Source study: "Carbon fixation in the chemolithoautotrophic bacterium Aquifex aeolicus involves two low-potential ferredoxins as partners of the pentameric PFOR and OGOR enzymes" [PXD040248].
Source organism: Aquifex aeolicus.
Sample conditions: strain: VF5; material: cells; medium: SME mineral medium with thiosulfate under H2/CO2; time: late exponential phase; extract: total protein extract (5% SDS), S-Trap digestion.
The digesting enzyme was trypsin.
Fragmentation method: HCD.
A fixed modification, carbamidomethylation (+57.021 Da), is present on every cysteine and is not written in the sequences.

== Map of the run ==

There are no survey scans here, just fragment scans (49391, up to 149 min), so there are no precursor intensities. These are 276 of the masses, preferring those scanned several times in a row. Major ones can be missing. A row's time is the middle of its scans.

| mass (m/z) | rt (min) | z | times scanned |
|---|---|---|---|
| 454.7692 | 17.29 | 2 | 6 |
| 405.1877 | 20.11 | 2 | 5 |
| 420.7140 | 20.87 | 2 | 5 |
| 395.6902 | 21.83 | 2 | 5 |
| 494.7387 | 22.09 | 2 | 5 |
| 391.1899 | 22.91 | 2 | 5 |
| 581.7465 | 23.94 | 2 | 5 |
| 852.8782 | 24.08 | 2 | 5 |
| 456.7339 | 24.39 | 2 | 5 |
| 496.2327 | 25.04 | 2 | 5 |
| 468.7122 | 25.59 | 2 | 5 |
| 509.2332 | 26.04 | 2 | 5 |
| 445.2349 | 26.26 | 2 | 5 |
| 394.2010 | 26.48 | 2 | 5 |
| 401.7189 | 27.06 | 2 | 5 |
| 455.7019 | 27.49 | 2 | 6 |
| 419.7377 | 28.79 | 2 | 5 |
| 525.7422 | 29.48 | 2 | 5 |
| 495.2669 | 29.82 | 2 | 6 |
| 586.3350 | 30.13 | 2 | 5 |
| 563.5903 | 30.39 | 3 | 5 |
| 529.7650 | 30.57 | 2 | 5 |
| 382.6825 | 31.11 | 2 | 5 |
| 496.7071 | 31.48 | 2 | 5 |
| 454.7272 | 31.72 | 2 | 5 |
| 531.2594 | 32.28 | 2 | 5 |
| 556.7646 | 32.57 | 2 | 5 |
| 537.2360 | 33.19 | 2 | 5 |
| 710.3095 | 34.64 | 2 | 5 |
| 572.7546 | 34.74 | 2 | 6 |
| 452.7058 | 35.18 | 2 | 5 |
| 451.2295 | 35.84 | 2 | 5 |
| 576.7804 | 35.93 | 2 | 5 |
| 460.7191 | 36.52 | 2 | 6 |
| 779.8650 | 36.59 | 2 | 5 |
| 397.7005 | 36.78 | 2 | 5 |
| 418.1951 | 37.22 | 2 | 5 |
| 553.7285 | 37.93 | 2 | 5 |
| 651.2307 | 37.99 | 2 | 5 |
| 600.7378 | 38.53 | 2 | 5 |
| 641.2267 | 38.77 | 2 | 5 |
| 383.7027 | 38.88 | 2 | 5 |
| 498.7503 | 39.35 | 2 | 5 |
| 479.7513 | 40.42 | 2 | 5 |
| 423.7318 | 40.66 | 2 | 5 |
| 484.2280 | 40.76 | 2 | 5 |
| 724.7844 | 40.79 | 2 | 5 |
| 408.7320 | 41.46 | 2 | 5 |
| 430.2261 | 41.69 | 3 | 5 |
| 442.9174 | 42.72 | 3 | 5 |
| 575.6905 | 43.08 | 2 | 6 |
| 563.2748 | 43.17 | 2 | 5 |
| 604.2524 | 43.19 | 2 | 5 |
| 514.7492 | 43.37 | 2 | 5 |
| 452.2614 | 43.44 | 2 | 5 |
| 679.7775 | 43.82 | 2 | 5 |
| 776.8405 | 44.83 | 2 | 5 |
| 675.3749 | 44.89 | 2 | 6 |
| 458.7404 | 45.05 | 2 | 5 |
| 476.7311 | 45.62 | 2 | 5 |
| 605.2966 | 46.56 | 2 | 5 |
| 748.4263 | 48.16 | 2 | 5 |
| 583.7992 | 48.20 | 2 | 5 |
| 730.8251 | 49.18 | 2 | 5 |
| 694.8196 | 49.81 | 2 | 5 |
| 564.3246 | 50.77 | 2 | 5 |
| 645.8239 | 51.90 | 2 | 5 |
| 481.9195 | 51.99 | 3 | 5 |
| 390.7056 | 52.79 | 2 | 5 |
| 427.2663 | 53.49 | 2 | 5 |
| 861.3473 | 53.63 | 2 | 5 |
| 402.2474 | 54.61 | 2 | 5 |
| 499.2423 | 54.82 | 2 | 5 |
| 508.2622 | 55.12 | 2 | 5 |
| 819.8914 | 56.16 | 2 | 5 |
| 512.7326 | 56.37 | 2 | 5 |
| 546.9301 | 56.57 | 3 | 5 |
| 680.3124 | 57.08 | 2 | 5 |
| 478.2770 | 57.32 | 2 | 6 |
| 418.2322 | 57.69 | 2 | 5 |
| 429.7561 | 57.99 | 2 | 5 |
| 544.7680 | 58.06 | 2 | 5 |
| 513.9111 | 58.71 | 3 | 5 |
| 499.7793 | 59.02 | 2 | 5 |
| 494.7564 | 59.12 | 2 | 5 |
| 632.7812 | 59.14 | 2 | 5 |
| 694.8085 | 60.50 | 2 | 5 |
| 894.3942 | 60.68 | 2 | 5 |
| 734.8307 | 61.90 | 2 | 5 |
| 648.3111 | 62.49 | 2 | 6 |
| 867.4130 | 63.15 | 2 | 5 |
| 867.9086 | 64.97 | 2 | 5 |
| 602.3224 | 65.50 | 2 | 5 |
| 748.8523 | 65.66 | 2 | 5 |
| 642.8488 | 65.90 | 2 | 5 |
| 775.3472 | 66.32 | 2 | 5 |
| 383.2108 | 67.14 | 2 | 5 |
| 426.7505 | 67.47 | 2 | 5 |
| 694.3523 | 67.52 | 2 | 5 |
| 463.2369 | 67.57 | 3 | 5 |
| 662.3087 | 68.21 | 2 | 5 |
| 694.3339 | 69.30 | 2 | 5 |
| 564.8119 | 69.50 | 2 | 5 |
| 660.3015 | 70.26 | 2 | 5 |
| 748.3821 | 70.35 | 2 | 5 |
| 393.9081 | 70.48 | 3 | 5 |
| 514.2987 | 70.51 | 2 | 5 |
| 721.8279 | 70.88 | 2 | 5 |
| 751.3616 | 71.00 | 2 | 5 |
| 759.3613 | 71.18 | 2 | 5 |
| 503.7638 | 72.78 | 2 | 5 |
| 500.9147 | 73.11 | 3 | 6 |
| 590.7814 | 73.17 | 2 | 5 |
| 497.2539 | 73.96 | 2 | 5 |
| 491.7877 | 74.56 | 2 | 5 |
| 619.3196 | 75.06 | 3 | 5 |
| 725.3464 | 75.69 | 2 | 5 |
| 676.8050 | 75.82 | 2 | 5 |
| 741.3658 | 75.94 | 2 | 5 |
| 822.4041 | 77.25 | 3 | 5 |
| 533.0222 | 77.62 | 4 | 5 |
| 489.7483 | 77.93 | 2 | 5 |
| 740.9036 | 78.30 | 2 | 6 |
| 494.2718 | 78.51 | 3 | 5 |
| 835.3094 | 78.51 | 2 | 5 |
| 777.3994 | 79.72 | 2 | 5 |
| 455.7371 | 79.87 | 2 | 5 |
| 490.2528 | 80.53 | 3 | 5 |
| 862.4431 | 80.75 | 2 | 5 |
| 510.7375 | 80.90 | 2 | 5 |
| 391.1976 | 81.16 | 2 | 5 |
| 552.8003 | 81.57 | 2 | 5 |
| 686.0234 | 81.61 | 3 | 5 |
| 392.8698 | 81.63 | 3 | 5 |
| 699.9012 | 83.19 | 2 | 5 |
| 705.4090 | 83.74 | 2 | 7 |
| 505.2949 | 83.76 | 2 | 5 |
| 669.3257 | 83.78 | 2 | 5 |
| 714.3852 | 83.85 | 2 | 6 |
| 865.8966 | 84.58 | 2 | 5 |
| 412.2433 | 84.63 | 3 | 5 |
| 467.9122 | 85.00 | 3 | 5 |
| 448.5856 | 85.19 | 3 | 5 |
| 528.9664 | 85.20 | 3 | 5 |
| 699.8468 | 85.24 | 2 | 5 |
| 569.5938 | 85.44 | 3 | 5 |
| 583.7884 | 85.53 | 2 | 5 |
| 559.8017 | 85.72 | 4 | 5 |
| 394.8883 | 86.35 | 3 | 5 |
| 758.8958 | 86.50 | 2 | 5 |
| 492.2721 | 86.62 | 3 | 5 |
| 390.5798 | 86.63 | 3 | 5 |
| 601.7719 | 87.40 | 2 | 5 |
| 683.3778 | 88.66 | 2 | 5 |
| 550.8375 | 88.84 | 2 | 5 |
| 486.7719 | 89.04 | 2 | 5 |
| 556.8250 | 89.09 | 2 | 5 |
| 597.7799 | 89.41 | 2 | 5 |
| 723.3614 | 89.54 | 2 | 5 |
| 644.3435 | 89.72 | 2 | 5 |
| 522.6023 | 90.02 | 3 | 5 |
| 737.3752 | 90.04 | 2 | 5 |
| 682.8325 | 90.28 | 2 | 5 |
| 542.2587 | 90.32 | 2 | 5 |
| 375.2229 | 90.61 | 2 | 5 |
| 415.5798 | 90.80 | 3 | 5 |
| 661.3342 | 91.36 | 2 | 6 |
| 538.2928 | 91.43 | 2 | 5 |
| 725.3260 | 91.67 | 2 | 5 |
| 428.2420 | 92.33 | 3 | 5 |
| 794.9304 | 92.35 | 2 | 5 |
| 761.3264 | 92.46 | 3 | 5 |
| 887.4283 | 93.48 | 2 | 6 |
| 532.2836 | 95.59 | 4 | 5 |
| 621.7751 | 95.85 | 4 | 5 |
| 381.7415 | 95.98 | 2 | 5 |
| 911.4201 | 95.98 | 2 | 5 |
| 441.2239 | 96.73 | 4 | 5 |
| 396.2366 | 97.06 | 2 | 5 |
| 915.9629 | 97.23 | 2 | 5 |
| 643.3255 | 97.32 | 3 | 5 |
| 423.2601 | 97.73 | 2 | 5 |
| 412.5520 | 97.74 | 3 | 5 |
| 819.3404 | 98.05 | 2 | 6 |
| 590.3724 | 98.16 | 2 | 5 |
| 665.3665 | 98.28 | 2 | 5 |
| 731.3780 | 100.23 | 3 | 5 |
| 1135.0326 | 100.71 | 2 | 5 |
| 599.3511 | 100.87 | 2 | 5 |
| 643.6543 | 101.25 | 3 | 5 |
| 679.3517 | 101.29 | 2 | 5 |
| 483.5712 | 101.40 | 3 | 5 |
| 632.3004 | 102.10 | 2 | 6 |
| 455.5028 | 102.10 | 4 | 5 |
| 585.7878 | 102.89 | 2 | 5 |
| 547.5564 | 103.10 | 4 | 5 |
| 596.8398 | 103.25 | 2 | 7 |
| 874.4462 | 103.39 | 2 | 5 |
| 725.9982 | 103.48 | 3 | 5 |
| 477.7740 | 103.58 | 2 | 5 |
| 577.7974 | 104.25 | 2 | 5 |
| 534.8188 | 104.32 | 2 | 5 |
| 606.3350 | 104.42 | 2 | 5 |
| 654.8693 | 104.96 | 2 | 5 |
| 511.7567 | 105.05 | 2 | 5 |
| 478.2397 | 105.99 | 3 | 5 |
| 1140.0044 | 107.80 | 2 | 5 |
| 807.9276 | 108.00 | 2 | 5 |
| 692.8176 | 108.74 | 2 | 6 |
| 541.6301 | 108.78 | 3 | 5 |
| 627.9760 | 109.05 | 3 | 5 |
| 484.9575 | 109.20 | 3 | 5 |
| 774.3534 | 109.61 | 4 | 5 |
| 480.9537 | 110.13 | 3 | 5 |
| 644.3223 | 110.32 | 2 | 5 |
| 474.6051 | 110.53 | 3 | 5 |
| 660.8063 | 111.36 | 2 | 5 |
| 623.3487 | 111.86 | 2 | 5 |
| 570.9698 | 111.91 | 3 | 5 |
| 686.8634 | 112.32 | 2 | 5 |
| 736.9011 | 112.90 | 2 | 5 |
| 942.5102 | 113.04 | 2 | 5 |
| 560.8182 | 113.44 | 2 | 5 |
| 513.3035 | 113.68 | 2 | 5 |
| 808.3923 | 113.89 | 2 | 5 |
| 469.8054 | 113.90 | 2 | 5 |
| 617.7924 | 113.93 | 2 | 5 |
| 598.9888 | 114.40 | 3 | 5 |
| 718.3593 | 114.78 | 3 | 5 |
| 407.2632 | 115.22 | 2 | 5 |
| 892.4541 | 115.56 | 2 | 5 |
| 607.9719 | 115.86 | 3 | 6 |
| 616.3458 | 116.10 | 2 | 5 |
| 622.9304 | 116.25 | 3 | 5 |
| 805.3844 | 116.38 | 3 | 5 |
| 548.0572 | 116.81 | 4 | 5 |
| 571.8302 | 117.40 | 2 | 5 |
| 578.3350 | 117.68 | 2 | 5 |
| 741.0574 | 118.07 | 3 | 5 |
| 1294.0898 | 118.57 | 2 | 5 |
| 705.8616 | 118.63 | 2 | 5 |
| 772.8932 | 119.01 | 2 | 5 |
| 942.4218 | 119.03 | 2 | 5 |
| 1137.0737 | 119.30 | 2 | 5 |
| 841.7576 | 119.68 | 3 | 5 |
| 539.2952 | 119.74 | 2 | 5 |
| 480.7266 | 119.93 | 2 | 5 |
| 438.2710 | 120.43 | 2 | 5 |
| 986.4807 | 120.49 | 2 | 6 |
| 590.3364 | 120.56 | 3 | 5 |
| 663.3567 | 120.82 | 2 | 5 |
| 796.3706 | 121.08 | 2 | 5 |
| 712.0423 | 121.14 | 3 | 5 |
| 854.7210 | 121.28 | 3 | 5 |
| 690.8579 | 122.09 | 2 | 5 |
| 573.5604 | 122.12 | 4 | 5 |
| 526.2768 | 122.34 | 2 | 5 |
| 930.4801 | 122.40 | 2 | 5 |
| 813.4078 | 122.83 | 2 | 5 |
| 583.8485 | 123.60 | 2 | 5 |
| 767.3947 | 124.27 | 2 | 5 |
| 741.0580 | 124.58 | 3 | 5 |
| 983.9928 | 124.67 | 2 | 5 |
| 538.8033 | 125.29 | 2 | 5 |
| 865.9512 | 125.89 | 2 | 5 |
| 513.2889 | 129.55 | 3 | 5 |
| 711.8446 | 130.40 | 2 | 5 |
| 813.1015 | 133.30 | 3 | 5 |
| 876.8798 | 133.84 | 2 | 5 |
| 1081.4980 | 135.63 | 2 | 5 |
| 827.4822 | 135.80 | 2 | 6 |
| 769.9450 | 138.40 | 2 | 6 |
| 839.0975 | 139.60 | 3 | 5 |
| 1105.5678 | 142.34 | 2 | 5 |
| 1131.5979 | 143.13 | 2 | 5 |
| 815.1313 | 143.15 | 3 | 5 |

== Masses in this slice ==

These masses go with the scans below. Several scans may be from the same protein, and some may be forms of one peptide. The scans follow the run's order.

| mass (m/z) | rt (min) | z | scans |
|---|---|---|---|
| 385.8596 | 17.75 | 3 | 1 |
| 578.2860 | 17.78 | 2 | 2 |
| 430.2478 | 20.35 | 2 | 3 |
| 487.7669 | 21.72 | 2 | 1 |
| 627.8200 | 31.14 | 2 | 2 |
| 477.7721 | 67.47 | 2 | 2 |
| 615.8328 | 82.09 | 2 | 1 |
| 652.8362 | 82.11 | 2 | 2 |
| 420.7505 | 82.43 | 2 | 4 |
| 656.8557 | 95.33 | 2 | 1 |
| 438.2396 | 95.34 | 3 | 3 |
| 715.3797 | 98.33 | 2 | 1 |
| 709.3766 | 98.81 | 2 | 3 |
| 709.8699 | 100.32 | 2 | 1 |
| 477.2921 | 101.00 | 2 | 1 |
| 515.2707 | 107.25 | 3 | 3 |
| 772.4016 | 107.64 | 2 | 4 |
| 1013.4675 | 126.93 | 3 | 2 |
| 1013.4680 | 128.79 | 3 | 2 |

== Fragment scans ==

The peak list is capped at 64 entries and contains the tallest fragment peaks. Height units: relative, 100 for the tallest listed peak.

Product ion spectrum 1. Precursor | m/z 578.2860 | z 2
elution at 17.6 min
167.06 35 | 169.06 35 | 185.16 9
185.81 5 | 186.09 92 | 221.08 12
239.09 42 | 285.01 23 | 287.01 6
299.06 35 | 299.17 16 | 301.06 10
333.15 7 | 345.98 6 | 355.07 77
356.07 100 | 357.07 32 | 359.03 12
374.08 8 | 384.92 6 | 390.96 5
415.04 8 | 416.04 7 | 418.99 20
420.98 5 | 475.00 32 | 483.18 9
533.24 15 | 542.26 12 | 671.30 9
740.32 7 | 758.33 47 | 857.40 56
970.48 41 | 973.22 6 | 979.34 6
Top hit: GQIVSEHEEK
Chance of being right: 99%
Other contenders: n/a
From: 3-dehydroquinate synthase homolog (aq_1922, O67751)
Fragment ions:
169.06: b2-NH3
186.09: b2
299.17: b3
483.18: int SEHE
542.26: y4
671.30: y5
740.32: y6-H2O
758.33: y6
857.40: y7
970.48: y8

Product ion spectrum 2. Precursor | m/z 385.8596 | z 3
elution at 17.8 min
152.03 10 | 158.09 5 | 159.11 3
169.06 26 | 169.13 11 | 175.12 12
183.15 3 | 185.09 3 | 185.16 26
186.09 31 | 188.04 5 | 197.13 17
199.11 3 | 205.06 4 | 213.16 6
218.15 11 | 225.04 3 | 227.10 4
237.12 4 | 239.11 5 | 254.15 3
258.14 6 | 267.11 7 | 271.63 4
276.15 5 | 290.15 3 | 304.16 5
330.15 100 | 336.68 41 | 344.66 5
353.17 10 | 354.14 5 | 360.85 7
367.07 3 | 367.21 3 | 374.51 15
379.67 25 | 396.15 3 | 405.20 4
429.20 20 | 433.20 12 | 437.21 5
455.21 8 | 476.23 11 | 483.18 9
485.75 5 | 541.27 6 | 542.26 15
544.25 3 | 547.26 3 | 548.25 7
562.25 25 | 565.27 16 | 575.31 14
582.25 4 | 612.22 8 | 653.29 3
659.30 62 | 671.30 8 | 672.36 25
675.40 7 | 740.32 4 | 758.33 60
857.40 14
Same neutral mass as scan 1, at another charge and at about the same time. The peaks in common include that scan's b2, y4, y5, y6 and y7.
Top hit: GQIVSEHEEK
Chance of being right: 99%
Other contenders: n/a
From: 3-dehydroquinate synthase homolog (aq_1922, O67751)
Fragment ions:
158.09: a2
169.06: b2-NH3
186.09: b2
258.14: y2-H2O
271.63: y4(2+)
276.15: y2
354.14: int SEH
379.67: y6(2+)
396.15: int EHE
405.20: y3
429.20: y7(2+)
483.18: int SEHE
485.75: y8(2+)
541.27: y9-NH3(2+)
542.26: y4
653.29: y5-H2O
671.30: y5
740.32: y6-H2O
758.33: y6
857.40: y7

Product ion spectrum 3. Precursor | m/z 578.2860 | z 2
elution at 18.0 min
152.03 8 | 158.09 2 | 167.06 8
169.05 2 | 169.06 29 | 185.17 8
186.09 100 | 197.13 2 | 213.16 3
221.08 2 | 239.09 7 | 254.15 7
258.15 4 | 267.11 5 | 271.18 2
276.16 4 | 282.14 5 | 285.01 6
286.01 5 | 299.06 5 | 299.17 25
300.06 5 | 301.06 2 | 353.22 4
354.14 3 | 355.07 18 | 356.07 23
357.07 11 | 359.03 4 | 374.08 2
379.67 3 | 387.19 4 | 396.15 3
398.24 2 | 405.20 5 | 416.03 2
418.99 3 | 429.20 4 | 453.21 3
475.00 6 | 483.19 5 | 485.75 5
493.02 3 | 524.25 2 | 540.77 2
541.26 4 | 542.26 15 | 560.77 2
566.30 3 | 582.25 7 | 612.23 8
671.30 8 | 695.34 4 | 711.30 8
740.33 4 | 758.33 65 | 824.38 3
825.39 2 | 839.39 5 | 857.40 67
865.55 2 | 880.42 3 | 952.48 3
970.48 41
Same precursor as scan 1 and at about the same time. The peaks in common include that scan's b2, b3, y4, y5, y6, y7 and y8.
Top hit: GQIVSEHEEK
Chance of being right: 99%
Other contenders: n/a
From: 3-dehydroquinate synthase homolog (aq_1922, O67751)
Fragment ions:
158.09: a2
169.06: b2-NH3
185.17: int IV-CO
186.09: b2
213.16: int IV
258.15: y2-H2O
267.11: int EH
271.18: a3
276.16: y2
282.14: b3-NH3
299.17: b3
354.14: int SEH
379.67: y6(2+)
387.19: y3-H2O
396.15: int EHE
398.24: b4
405.20: y3
429.20: y7(2+)
453.21: int VSEH
483.19: int SEHE
485.75: y8(2+)
524.25: y4-H2O
540.77: y9-H2O(2+)
541.26: y9-NH3(2+)
542.26: y4
671.30: y5
740.33: y6-H2O
758.33: y6
839.39: y7-H2O
857.40: y7
880.42: b8
952.48: y8-H2O
970.48: y8

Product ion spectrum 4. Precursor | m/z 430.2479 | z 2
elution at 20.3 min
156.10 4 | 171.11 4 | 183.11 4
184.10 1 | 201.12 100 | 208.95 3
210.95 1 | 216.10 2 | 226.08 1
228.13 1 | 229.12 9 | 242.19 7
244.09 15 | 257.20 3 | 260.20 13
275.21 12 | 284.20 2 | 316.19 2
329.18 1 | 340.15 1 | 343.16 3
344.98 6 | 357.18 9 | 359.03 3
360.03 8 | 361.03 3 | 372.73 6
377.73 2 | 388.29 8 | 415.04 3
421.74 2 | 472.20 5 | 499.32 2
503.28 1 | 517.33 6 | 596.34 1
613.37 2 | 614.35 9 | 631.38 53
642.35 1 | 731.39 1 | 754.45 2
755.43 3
Top hit: DINEIKK
Chance of being right: 99%
Other contenders: n/a
From: 3-dehydroquinate synthase homolog (aq_1922, O67751)
Fragment ions:
201.12: a2
216.10: int NE-CO
226.08: int NE-H2O
228.13: int IN
229.12: b2
242.19: int IK
244.09: int NE
257.20: y2-H2O
275.21: y2
316.19: y5(2+)
343.16: b3
357.18: int INE
372.73: y6(2+)
388.29: y3
421.74: p-NH3(2+)
472.20: b4
499.32: y4-H2O
517.33: y4
613.37: y5-H2O
614.35: y5-NH3
631.38: y5

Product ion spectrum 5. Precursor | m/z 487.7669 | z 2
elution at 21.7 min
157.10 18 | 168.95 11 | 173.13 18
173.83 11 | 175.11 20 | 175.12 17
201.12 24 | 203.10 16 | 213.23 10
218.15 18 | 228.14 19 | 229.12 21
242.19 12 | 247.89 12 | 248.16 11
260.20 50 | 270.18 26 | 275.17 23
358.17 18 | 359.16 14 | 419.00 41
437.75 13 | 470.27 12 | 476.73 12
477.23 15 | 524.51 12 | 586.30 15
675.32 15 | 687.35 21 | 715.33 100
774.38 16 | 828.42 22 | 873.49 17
Top hit: SRDINEIK
Chance of being right: 25%
Other contenders: n/a
From: 3-dehydroquinate synthase homolog (aq_1922, O67751), if the peptide is right
Fragment ions:
242.19: y2-H2O
260.20: y2
358.17: b6(2+)
359.16: b3
586.30: b5
687.35: a6
715.33: b6
828.42: b7

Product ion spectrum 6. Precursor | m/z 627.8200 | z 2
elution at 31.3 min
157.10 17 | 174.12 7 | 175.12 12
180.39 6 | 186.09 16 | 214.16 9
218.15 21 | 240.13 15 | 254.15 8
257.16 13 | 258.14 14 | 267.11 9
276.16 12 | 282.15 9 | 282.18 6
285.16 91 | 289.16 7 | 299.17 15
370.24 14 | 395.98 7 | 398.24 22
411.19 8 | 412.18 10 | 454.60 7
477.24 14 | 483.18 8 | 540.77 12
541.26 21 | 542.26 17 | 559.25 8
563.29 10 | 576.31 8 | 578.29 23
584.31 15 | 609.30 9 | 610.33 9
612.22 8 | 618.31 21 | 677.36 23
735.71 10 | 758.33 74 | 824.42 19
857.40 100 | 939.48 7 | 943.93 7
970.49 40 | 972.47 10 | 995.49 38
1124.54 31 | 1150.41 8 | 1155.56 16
Against scan 1, this peptide measures about 99.07 Da heavier. The peaks in common include scan 1's y4, y6, y7 and y8. Shifted by that mass: scan 1's b2 to 285.16 (b3 here), b3 to 398.24 (b4 here).
Top hit: VGQIVSEHEEK
Chance of being right: 99%
Other contenders: n/a
From: 3-dehydroquinate synthase homolog (aq_1922, O67751)
Fragment ions:
157.10: b2
186.09: int GQ
257.16: a3
258.14: y2-H2O
267.11: int EH
276.16: y2
285.16: b3
299.17: int GQI
370.24: a4
398.24: b4
483.18: int SEHE
540.77: y9-H2O(2+)
541.26: y9-NH3(2+)
542.26: y4
578.29: y10(2+)
758.33: y6
857.40: y7
970.49: y8
1155.56: y10
Likely co-fragmented peptide: KEGNFTVTSGGR [z=2] - y1 175.12, y5 477.24, y6 576.31, y7 677.36, y10 995.49, y11 1124.54

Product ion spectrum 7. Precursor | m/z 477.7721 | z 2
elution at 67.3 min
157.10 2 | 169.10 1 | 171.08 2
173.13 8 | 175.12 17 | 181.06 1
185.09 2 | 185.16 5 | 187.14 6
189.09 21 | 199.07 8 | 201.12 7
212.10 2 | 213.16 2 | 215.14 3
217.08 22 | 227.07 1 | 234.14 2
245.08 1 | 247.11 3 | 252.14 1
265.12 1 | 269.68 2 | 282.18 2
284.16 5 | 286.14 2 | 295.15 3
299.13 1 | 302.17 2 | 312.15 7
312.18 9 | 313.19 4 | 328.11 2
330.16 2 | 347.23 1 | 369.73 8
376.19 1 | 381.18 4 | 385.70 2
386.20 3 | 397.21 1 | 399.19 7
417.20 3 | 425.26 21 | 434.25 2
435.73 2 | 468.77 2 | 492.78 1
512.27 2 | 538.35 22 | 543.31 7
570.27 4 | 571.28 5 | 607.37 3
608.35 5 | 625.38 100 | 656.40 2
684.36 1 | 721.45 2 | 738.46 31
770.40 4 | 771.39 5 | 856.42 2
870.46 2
Top hit: DTISLLHR
Chance of being right: 99%
Other contenders: n/a
From: 3-dehydroquinate synthase homolog (aq_1922, O67751)
Fragment ions:
173.13: int IS-CO
175.12: y1
187.14: int TI-CO
189.09: a2
199.07: b2-H2O
201.12: int IS
215.14: int TI
217.08: b2
269.68: y4(2+)
295.15: y2-NH3
302.17: a3
312.15: b3-H2O
312.18: y2
313.19: y5(2+)
330.16: b3
369.73: y6(2+)
399.19: b4-H2O
417.20: b4
425.26: y3
468.77: p-H2O(2+)
512.27: b5-H2O
538.35: y4
607.37: y5-H2O
608.35: y5-NH3
625.38: y5
738.46: y6

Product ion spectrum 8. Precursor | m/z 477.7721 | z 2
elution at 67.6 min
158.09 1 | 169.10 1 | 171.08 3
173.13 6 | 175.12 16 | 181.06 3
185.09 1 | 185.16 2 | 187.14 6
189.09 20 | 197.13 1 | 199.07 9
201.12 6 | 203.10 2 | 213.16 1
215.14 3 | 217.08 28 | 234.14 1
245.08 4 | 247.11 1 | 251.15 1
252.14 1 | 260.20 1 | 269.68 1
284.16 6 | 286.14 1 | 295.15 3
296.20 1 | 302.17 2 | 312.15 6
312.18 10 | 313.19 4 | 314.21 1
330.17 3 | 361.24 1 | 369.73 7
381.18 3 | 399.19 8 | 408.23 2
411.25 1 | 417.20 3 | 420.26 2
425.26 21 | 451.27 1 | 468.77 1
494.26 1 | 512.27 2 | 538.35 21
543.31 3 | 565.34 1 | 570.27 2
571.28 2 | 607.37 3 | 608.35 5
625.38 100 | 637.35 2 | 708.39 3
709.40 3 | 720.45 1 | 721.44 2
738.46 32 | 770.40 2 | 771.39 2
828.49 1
Same precursor as scan 7 and at about the same time. The peaks in common include that scan's y2, y3, y4, y4(2+), y5, y5(2+), y6 and y6(2+).
Top hit: DTISLLHR
Chance of being right: 99%
Other contenders: n/a
From: 3-dehydroquinate synthase homolog (aq_1922, O67751)
Fragment ions:
158.09: y1-NH3
173.13: int IS-CO
175.12: y1
187.14: int TI-CO
189.09: a2
197.13: int TI-H2O
199.07: b2-H2O
201.12: int IS
215.14: int TI
217.08: b2
251.15: int LH
269.68: y4(2+)
295.15: y2-NH3
296.20: int ISL-H2O
302.17: a3
312.15: b3-H2O
312.18: y2
313.19: y5(2+)
314.21: int ISL
330.17: b3
369.73: y6(2+)
399.19: b4-H2O
408.23: y3-NH3
411.25: y7-H2O(2+)
417.20: b4
420.26: y7(2+)
425.26: y3
451.27: int SLLH
468.77: p-H2O(2+)
512.27: b5-H2O
538.35: y4
607.37: y5-H2O
608.35: y5-NH3
625.38: y5
720.45: y6-H2O
721.44: y6-NH3
738.46: y6

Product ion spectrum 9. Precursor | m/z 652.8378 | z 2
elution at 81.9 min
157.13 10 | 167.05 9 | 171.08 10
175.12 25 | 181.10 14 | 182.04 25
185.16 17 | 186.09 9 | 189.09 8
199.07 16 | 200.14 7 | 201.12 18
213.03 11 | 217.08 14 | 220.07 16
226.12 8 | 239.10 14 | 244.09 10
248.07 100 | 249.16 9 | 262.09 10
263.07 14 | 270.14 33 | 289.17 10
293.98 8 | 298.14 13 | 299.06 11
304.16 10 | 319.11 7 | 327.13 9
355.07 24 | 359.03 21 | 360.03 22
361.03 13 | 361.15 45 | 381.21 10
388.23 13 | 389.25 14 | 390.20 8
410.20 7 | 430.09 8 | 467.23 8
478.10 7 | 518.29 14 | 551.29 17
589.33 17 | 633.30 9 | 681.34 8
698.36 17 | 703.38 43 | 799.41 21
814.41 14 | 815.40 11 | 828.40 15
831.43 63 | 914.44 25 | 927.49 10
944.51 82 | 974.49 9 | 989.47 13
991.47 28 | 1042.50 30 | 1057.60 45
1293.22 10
Top hit: SCILQNAETIR
Chance of being right: 99%
Other contenders: n/a
From: 3-dehydroquinate synthase homolog (aq_1922, O67751)
Fragment ions:
175.12: y1
186.09: int NA
220.07: a2
248.07: b2
361.15: b3
389.25: y3
518.29: y4
589.33: y5
703.38: y6
814.41: y7-NH3
831.43: y7
927.49: y8-NH3
944.51: y8
1057.60: y9

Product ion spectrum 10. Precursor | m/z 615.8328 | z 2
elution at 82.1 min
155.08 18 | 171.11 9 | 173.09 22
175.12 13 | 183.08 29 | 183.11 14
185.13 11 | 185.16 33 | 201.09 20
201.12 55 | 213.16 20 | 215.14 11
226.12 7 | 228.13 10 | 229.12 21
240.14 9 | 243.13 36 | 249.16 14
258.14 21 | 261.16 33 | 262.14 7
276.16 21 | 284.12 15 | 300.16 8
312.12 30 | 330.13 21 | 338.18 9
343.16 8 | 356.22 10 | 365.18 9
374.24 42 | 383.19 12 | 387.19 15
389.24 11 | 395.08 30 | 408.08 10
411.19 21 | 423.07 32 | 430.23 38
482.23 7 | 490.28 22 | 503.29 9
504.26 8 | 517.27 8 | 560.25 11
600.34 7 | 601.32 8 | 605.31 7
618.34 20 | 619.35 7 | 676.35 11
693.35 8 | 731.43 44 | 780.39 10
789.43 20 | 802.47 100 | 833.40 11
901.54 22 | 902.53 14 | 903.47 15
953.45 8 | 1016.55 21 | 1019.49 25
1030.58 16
Top hit: EAEVALQTLEK
Chance of being right: 99%
Other contenders: n/a
From: 3-dehydroquinate synthase homolog (aq_1922, O67751)
Fragment ions:
173.09: a2
183.08: b2-H2O
201.09: b2
258.14: y2-H2O
276.16: y2
300.16: int AEV
312.12: b3-H2O
330.13: b3
389.24: y3
411.19: b4-H2O
482.23: b5-H2O
490.28: y4
600.34: y5-H2O
601.32: y5-NH3
618.34: y5
731.43: y6
802.47: y7
901.54: y8
1030.58: y9

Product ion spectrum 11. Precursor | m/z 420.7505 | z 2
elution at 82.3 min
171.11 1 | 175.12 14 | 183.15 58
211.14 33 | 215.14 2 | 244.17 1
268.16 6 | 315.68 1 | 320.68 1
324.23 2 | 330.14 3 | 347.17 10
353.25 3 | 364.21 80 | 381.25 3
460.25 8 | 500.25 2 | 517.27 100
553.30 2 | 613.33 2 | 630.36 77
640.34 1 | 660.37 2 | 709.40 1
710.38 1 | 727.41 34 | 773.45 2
Top hit: LPLGLGDR
Chance of being right: 99%
Other contenders: n/a
From: 3-dehydroquinate synthase homolog (aq_1922, O67751)
Fragment ions:
171.11: int LG
175.12: y1
183.15: a2
211.14: b2
268.16: int PLG
315.68: y6(2+)
324.23: b3
330.14: y3-NH3
347.17: y3
353.25: a4
364.21: y7(2+)
381.25: b4
460.25: y4
500.25: y5-NH3
517.27: y5
553.30: int PLGLGD
613.33: y6-NH3
630.36: y6
709.40: y7-H2O
710.38: y7-NH3
727.41: y7

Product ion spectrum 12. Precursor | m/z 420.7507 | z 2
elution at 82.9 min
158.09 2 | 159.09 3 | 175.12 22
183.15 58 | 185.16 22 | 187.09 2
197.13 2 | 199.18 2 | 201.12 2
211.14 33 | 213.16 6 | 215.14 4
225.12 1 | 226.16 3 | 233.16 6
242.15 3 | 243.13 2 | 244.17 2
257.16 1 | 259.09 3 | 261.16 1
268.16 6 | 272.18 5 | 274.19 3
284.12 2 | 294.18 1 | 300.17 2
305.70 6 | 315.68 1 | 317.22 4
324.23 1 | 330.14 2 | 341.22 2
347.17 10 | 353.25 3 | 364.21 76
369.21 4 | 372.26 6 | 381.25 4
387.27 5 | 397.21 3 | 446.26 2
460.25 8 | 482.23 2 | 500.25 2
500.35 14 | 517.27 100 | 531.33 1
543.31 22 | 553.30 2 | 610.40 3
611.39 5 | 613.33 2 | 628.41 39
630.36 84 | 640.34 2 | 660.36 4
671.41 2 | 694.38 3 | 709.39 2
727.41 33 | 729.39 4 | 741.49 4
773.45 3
The same precursor as scan 11. Shared peaks include that scan's y1, y3, y4, y5, y6, y6(2+), y7 and y7(2+).
Top hit: LPLGLGDR
Chance of being right: 99%
Other contenders: n/a
From: 3-dehydroquinate synthase homolog (aq_1922, O67751)
Fragment ions:
158.09: y1-NH3
175.12: y1
183.15: a2
211.14: b2
268.16: int PLG
315.68: y6(2+)
324.23: b3
330.14: y3-NH3
341.22: int LGLG
347.17: y3
353.25: a4
364.21: y7(2+)
381.25: b4
460.25: y4
500.25: y5-NH3
517.27: y5
553.30: int PLGLGD
613.33: y6-NH3
630.36: y6
709.39: y7-H2O
727.41: y7

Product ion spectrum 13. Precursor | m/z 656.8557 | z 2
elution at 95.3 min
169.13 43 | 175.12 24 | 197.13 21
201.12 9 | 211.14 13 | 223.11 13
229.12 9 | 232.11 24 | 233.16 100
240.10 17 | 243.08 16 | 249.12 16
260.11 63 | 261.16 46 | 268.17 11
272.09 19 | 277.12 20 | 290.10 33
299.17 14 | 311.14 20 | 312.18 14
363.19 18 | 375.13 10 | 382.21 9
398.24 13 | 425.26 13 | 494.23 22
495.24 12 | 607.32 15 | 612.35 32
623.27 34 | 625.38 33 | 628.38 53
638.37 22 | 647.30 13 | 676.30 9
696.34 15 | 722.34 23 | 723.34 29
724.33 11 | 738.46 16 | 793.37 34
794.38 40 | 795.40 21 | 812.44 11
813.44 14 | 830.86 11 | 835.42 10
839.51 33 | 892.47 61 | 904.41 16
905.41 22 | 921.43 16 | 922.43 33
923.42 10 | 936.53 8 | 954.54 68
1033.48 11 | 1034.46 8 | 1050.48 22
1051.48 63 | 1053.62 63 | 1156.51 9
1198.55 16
Against scan 7, this peptide measures about 358.17 Da heavier. Recurring here: scan 7's y1, y2, y3, y5 and y6.
Top hit: VCVDTISLLHR
Chance of being right: 99%
Other contenders: n/a
From: 3-dehydroquinate synthase homolog (aq_1922, O67751)
Fragment ions:
175.12: y1
232.11: a2
260.11: b2
312.18: y2
375.13: int CVD
425.26: y3
607.32: y10(2+)
625.38: y5
738.46: y6
839.51: y7
936.53: y8-H2O
954.54: y8
1053.62: y9

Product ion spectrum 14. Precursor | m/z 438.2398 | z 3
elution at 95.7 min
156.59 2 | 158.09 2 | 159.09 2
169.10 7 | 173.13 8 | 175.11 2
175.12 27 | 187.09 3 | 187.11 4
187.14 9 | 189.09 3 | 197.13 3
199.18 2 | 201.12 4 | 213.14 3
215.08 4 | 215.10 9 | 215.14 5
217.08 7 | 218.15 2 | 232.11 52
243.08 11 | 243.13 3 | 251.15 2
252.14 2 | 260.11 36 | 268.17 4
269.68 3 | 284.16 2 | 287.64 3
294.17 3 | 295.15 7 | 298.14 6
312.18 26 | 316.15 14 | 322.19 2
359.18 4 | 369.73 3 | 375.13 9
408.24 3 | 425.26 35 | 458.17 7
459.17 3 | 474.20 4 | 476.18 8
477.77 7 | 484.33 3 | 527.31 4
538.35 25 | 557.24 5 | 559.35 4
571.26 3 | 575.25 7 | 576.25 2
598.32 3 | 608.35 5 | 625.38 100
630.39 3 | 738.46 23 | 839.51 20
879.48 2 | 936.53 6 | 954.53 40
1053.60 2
Same neutral mass as scan 13, at another charge and at about the same time. The peaks in common include scan 13's y1, y2, y3, y5, y6, y7, y8 and y9.
Top hit: VCVDTISLLHR
Chance of being right: 99%
Other contenders: n/a
From: 3-dehydroquinate synthase homolog (aq_1922, O67751)
Fragment ions:
156.59: y2(2+)
158.09: y1-NH3
173.13: int IS-CO
175.12: y1
187.11: int VD-CO
187.14: int TI-CO
189.09: int DT-CO
197.13: int TI-H2O
201.12: int IS
213.14: y3(2+)
215.10: int VD
215.14: int TI
217.08: int DT
232.11: a2
251.15: int LH
260.11: b2
269.68: y4(2+)
294.17: y2-H2O
295.15: y2-NH3
298.14: int VDT-H2O
312.18: y2
316.15: int VDT
359.18: b3
369.73: y6(2+)
375.13: int CVD
408.24: y3-NH3
425.26: y3
474.20: b4
476.18: int CVDT
477.77: y8(2+)
527.31: y9(2+)
538.35: y4
557.24: b5-H2O
575.25: b5
598.32: y10-H2O(2+)
608.35: y5-NH3
625.38: y5
738.46: y6
839.51: y7
936.53: y8-H2O
954.53: y8
1053.60: y9

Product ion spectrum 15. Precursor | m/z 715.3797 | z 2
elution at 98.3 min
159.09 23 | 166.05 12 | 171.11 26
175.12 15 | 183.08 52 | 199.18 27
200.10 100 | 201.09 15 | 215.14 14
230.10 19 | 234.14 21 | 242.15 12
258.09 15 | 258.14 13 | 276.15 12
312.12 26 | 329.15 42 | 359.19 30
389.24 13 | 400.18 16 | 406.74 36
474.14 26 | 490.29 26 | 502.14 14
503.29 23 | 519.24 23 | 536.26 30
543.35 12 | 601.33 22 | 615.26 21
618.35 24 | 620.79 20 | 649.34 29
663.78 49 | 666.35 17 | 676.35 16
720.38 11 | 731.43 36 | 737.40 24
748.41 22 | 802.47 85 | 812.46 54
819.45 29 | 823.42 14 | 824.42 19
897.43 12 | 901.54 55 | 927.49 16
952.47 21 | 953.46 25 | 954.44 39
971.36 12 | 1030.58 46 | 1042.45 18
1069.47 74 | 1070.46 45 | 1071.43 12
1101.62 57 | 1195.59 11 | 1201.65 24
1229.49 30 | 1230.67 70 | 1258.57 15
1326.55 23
Relative to scan 10, the neutral mass is about 199.09 Da heavier. The peaks in common include that scan's y2, y3, y4, y5, y6, y7, y8 and y9. Shifted by that mass: scan 10's b2 to 400.18 (b4 here).
Top hit: AQEAEVALQTLEK
Chance of being right: 99%
Other contenders: n/a
From: 3-dehydroquinate synthase homolog (aq_1922, O67751)
Fragment ions:
183.08: b2-NH3
200.10: b2
258.14: y2-H2O
276.15: y2
312.12: b3-NH3
329.15: b3
389.24: y3
400.18: b4
490.29: y4
601.33: y5-NH3
618.35: y5
731.43: y6
802.47: y7
901.54: y8
1030.58: y9
1101.62: y10
1230.67: y11

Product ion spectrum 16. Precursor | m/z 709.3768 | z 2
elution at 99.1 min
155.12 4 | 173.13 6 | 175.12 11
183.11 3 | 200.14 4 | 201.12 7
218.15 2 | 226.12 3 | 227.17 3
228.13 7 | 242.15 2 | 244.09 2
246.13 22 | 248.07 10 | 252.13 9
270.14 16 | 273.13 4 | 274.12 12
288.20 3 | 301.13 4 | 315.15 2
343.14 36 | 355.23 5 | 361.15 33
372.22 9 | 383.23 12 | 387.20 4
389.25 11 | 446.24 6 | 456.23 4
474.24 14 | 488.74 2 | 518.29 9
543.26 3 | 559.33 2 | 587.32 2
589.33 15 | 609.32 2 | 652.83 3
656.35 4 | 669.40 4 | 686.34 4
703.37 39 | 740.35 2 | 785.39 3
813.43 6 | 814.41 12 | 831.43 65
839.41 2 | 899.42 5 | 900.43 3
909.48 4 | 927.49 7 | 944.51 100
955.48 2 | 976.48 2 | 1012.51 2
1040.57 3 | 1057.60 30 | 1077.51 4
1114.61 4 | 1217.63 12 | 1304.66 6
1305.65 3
Against scan 9, the neutral mass is about 113.08 Da heavier. Shared peaks include scan 9's y1, y3, y4, y5, y6, y7, y8 and y9. Moved by the same mass: scan 9's b2 to 361.15 (b3 here), b3 to 474.24 (b4 here).
Top hit: LSCILQNAETIR
Chance of being right: 99%
Other contenders: n/a
From: 3-dehydroquinate synthase homolog (aq_1922, O67751)
Fragment ions:
173.13: a2
175.12: y1
183.11: b2-H2O
201.12: b2
227.17: int IL
242.15: int LQ
246.13: int CI-CO
248.07: int SC
274.12: int CI
288.20: y2
343.14: b3-H2O
355.23: int ILQ
361.15: b3
372.22: y3-NH3
387.20: int CIL
389.25: y3
446.24: a4
456.23: b4-H2O
474.24: b4
518.29: y4
559.33: a5
587.32: b5
589.33: y5
609.32: y10(2+)
652.83: y11(2+)
686.34: y6-NH3
703.37: y6
813.43: y7-H2O
814.41: y7-NH3
831.43: y7
927.49: y8-NH3
944.51: y8
1040.57: y9-NH3
1057.60: y9
1217.63: y10
1304.66: y11

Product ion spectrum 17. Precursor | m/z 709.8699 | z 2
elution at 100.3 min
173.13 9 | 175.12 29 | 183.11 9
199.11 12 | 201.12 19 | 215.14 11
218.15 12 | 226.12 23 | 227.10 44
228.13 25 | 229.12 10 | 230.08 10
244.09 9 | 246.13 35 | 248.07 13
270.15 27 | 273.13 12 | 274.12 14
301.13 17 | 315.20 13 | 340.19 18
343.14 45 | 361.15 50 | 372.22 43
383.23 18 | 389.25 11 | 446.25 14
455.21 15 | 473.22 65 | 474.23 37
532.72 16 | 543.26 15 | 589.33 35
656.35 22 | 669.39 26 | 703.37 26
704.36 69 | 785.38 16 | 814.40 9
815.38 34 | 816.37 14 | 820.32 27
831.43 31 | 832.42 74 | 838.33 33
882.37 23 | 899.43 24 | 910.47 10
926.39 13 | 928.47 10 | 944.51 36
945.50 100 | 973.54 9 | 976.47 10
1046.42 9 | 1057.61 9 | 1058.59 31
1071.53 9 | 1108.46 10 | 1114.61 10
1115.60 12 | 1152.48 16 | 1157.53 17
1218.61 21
Relative to scan 16, this peptide measures about 0.99 Da heavier. Shared peaks include that scan's b2, b3, b4, y1, y3 and y5. Shifted by that mass: that scan's y6 to 704.36, y7 to 832.42, y8 to 945.50, y9 to 1058.59, y10 to 1218.61.
Top hit: LSCILQN(deam)AETIR
Chance of being right: 95%
Other contenders: n/a
From: 3-dehydroquinate synthase homolog (aq_1922, O67751)
Fragment ions:
173.13: a2
175.12: y1
183.11: b2-H2O
201.12: b2
215.14: int TI
244.09: int QN(deam)
246.13: int CI-CO
248.07: int SC
274.12: int CI
343.14: b3-H2O
361.15: b3
372.22: y3-NH3
389.25: y3
446.25: a4
474.23: b4
589.33: y5
704.36: y6
814.40: y7-H2O
815.38: y7-NH3
832.42: y7
928.47: y8-NH3
945.50: y8
1058.59: y9
1218.61: y10

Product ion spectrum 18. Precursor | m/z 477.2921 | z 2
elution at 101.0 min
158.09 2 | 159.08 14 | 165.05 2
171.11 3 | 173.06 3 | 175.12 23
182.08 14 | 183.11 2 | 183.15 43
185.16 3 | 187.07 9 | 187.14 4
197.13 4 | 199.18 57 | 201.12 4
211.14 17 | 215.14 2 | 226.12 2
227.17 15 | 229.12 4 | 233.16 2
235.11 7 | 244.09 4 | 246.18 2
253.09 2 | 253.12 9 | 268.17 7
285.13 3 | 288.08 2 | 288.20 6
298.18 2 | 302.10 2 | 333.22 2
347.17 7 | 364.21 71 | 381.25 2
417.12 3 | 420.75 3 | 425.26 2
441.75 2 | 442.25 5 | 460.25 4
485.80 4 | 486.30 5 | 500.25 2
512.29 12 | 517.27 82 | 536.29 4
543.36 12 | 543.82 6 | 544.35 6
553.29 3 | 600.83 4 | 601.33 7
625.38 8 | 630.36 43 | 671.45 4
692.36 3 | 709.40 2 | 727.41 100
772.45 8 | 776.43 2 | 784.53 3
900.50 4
Compared with scan 12, the neutral mass is about 113.08 Da heavier. Recurring here: that scan's y1, y3, y4, y5, y6, y7 and y7(2+).
Top hit: ILPLGLGDR
Chance of being right: 99%
Other contenders: n/a
From: 3-dehydroquinate synthase homolog (aq_1922, O67751)
Fragment ions:
158.09: y1-NH3
171.11: int LG
173.06: int GD
175.12: y1
183.15: int LP-CO
199.18: a2
211.14: int LP
227.17: b2
268.17: int PLG
347.17: y3
364.21: y7(2+)
381.25: int LPLG
420.75: y8(2+)
460.25: y4
500.25: y5-NH3
517.27: y5
553.29: int PLGLGD
630.36: y6
709.40: y7-H2O
727.41: y7
Likely co-fragmented peptide: GEGLGNQFLSHIR [z=3] - b2 187.07, b3 244.09, y2 288.20, y3 425.26, y4 512.29, y5 625.38, y6 772.45, y7 900.50

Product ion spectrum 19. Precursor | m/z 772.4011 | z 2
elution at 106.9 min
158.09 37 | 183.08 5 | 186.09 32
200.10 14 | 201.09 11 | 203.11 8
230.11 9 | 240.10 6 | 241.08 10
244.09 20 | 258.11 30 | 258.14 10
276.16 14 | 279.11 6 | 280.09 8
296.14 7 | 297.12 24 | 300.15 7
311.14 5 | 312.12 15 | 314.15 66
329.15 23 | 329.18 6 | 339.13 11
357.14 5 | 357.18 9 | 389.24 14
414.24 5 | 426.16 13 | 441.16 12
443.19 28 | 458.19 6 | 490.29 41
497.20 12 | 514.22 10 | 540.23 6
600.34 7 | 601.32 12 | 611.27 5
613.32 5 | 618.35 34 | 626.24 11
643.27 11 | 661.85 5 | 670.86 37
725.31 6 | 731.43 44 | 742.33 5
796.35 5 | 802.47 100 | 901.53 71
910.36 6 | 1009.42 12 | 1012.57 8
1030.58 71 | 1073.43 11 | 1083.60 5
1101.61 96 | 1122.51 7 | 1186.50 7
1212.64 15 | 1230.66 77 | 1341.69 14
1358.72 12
Against scan 15, the neutral mass is about 114.04 Da heavier. The peaks in common include scan 15's y4, y5, y6, y7, y8, y9, y10 and y11. Shifted by that mass: that scan's b2 to 314.15 (b3 here), b3 to 443.19 (b4 here), b4 to 514.22 (b5 here).
Top hit: NAQEAEVALQTLEK
Chance of being right: 99%
Other contenders: n/a
From: 3-dehydroquinate synthase homolog (aq_1922, O67751)
Fragment ions:
158.09: a2
183.08: int EA-H2O
186.09: b2
200.10: int AQ
201.09: int EA
230.11: int QT
240.10: int QE-H2O
258.11: int QE
258.14: y2-H2O
276.16: y2
296.14: b3-H2O
297.12: b3-NH3
300.15: int AEV
311.14: int AQE-H2O
314.15: b3
329.15: int AQE
389.24: y3
426.16: b4-NH3
443.19: b4
458.19: int QEAE
490.29: y4
497.20: b5-NH3
514.22: b5
600.34: y5-H2O
601.32: y5-NH3
618.35: y5
626.24: b6-NH3
643.27: b6
670.86: y12-H2O(2+)
725.31: b7-NH3
731.43: y6
742.33: b7
796.35: b8-NH3
802.47: y7
901.53: y8
1012.57: y9-H2O
1030.58: y9
1083.60: y10-H2O
1101.61: y10
1212.64: y11-H2O
1230.66: y11
1341.69: y12-NH3
1358.72: y12

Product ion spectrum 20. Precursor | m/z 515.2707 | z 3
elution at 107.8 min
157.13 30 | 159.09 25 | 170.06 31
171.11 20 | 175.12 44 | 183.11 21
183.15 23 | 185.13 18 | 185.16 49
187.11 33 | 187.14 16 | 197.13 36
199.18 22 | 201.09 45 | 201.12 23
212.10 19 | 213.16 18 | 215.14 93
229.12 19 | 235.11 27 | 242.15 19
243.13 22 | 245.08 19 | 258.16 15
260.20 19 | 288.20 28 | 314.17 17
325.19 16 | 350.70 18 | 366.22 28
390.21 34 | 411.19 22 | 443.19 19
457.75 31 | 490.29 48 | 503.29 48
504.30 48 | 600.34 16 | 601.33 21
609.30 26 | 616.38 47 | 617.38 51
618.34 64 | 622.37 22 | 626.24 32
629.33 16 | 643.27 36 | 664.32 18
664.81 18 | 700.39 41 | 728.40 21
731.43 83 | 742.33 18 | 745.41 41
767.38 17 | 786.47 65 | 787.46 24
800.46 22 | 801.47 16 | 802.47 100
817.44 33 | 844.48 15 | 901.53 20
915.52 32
Same neutral mass as scan 19, in a different charge state. The peaks in common include that scan's b4, b6, b7, y4, y5, y6, y7 and y8.
Top hit: NAQEAEVALQTLEK
Chance of being right: 90%
Other contenders: n/a
From: 3-dehydroquinate synthase homolog (aq_1922, O67751)
Fragment ions:
366.22: y6(2+)
443.19: b4
490.29: y4
600.34: y5-H2O
601.33: y5-NH3
618.34: y5
626.24: b6-NH3
643.27: b6
731.43: y6
742.33: b7
802.47: y7
901.53: y8

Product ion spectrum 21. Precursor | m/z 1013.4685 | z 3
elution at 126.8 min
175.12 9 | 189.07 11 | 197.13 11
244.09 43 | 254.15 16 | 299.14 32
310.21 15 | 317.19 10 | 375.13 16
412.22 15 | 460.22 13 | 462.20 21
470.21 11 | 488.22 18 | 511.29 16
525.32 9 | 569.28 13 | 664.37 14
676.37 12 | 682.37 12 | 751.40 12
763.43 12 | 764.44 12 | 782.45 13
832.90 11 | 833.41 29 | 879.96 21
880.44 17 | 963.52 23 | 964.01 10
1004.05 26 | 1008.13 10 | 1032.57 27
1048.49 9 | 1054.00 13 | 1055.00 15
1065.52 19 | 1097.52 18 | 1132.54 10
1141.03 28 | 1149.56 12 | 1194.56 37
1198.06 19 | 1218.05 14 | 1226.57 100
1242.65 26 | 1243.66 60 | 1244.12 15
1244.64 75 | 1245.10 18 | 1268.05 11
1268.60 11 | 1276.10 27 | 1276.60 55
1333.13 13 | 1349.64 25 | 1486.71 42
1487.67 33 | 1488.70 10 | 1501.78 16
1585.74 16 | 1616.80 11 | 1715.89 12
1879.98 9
Top hit: GEGMLVGNSSGGM(ox)FLVHAETEENPYVAAR
Chance of being right: 99%
Other contenders: n/a
From: 3-dehydroquinate synthase homolog (aq_1922, O67751)
Fragment ions:
175.12: y1
244.09: b3
317.19: y3
375.13: b4
460.22: a5
470.21: b5-H2O
488.22: b5
569.28: b6-H2O
676.37: y6
1054.00: y19(2+)
1065.52: y20-CH4SO(2+)
1097.52: y20(2+)
1132.54: y10-NH3
1141.03: y21(2+)
1149.56: y10
1194.56: y23-CH4SO(2+)
1198.06: y22(2+)
1218.05: y23-NH3(2+)
1226.57: y23(2+)
1276.10: y24(2+)
1276.60: y24(2+) 13C
1349.64: y12
1486.71: y13

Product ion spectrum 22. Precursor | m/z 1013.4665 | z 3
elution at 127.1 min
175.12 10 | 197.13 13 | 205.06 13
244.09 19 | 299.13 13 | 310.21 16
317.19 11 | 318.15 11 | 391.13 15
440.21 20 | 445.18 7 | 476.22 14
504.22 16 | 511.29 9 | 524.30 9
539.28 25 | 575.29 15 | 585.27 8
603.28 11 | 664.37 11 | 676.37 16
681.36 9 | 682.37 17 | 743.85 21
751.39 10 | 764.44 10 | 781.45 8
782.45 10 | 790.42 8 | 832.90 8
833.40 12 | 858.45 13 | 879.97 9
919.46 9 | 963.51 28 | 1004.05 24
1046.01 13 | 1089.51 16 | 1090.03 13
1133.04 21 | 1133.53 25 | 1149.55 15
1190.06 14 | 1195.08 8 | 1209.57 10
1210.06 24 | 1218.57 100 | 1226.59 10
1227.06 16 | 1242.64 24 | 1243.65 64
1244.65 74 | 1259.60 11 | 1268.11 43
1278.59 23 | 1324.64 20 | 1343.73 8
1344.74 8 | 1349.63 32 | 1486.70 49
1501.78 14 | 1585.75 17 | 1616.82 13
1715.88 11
Same precursor as scan 21 and at about the same time. A modification may sit on another residue here, which would move the fragments between the two sites. Shared peaks include that scan's b3, y1, y3, y6, y10, y12 and y13.
Top hit: GEGM(ox)LVGNSSGGMFLVHAETEENPYVAAR
Chance of being right: 99%
Other contenders: n/a
From: 3-dehydroquinate synthase homolog (aq_1922, O67751)
Fragment ions:
175.12: y1
205.06: int GM(ox)
244.09: b3
317.19: y3
318.15: int GM(ox)L
391.13: b4
440.21: b5-CH4SO
476.22: a5
504.22: b5
539.28: b6-CH4SO
575.29: y10(2+)
585.27: b6-H2O
603.28: b6
676.37: y6
743.85: y13(2+)
790.42: y7
919.46: y8
1046.01: y19(2+)
1089.51: y20(2+)
1133.04: y21(2+)
1149.55: y10
1190.06: y22(2+)
1209.57: y23-H2O(2+)
1210.06: y23-NH3(2+)
1218.57: y23(2+)
1259.60: y24-NH3(2+)
1268.11: y24(2+)
1278.59: y11
1324.64: y25(2+)
1349.63: y12
1486.70: y13
1585.75: y14

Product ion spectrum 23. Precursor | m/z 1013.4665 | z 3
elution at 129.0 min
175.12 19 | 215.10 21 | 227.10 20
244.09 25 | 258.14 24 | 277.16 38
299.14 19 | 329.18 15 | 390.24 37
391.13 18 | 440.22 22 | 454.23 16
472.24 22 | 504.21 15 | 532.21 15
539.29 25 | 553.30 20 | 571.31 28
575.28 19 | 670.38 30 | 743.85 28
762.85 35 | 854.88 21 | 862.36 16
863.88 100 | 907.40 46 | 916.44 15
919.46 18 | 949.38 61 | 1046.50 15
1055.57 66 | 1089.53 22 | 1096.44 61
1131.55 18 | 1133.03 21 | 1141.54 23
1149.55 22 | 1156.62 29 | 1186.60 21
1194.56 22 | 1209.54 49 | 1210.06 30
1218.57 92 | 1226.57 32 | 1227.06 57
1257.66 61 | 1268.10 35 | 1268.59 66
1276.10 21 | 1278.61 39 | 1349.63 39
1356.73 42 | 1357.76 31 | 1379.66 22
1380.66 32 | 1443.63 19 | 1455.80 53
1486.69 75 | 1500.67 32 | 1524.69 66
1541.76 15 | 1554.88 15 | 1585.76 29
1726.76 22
Same precursor as scan 22, but 2 min later. The peaks in common include scan 22's y12, y13, y13(2+), y14, y20(2+), y21(2+), y23(2+) and y24(2+).
Top hit: GEGM(ox)LVGNSSGGMFLVHAETEENPYVAAR
Chance of being right: 90%
Other contenders: n/a
From: 3-dehydroquinate synthase homolog (aq_1922, O67751)
Fragment ions:
175.12: y1
244.09: b3
391.13: b4
440.22: b5-CH4SO
504.21: b5
539.29: b6-CH4SO
575.28: y10(2+)
743.85: y13(2+)
919.46: y8
1089.53: y20(2+)
1131.55: y10-H2O
1133.03: y21(2+)
1149.55: y10
1209.54: y23-H2O(2+)
1210.06: y23-NH3(2+)
1218.57: y23(2+)
1268.10: y24(2+)
1268.59: y24(2+) 13C
1278.61: y11
1349.63: y12
1486.69: y13
1585.76: y14

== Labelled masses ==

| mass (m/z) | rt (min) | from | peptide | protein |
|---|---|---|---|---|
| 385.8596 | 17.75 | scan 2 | GQIVSEHEEK | aq_1922 |
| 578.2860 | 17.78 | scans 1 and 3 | GQIVSEHEEK | aq_1922 |
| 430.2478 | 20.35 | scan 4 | DINEIKK | aq_1922 |
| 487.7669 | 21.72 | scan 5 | SRDINEIK (only a guess) | aq_1922, if the peptide is right |
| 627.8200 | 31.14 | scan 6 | VGQIVSEHEEK | aq_1922 |
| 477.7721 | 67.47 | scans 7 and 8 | DTISLLHR | aq_1922 |
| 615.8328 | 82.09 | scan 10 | EAEVALQTLEK | aq_1922 |
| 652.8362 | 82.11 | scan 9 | SCILQNAETIR | aq_1922 |
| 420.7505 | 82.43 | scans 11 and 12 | LPLGLGDR | aq_1922 |
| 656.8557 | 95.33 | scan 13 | VCVDTISLLHR | aq_1922 |
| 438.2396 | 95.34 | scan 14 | VCVDTISLLHR | aq_1922 |
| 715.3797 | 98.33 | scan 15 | AQEAEVALQTLEK | aq_1922 |
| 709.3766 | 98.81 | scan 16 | LSCILQNAETIR | aq_1922 |
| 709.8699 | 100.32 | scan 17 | LSCILQN(deam)AETIR | aq_1922 |
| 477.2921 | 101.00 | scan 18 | ILPLGLGDR | aq_1922 |
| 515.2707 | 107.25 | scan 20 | NAQEAEVALQTLEK | aq_1922 |
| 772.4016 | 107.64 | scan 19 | NAQEAEVALQTLEK | aq_1922 |
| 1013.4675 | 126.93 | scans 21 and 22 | GEGM(ox)LVGNSSGGMFLVHAETEENPYVAAR | aq_1922 |
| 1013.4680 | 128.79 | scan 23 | GEGM(ox)LVGNSSGGMFLVHAETEENPYVAAR | aq_1922 |

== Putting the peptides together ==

- Scans 1, 2, 3, 4, 6, 7, 8, 9, 10, 11, 12, 13, 14, 15, 16, 17, 18, 19, 20, 21, 22 and 23: 13 peptides of 3-dehydroquinate synthase homolog (aq_1922, O67751). These scans cover residues 110-123, 134-151, 162-210 and 278-289 of its 331 residues. Scan 5 may belong here too.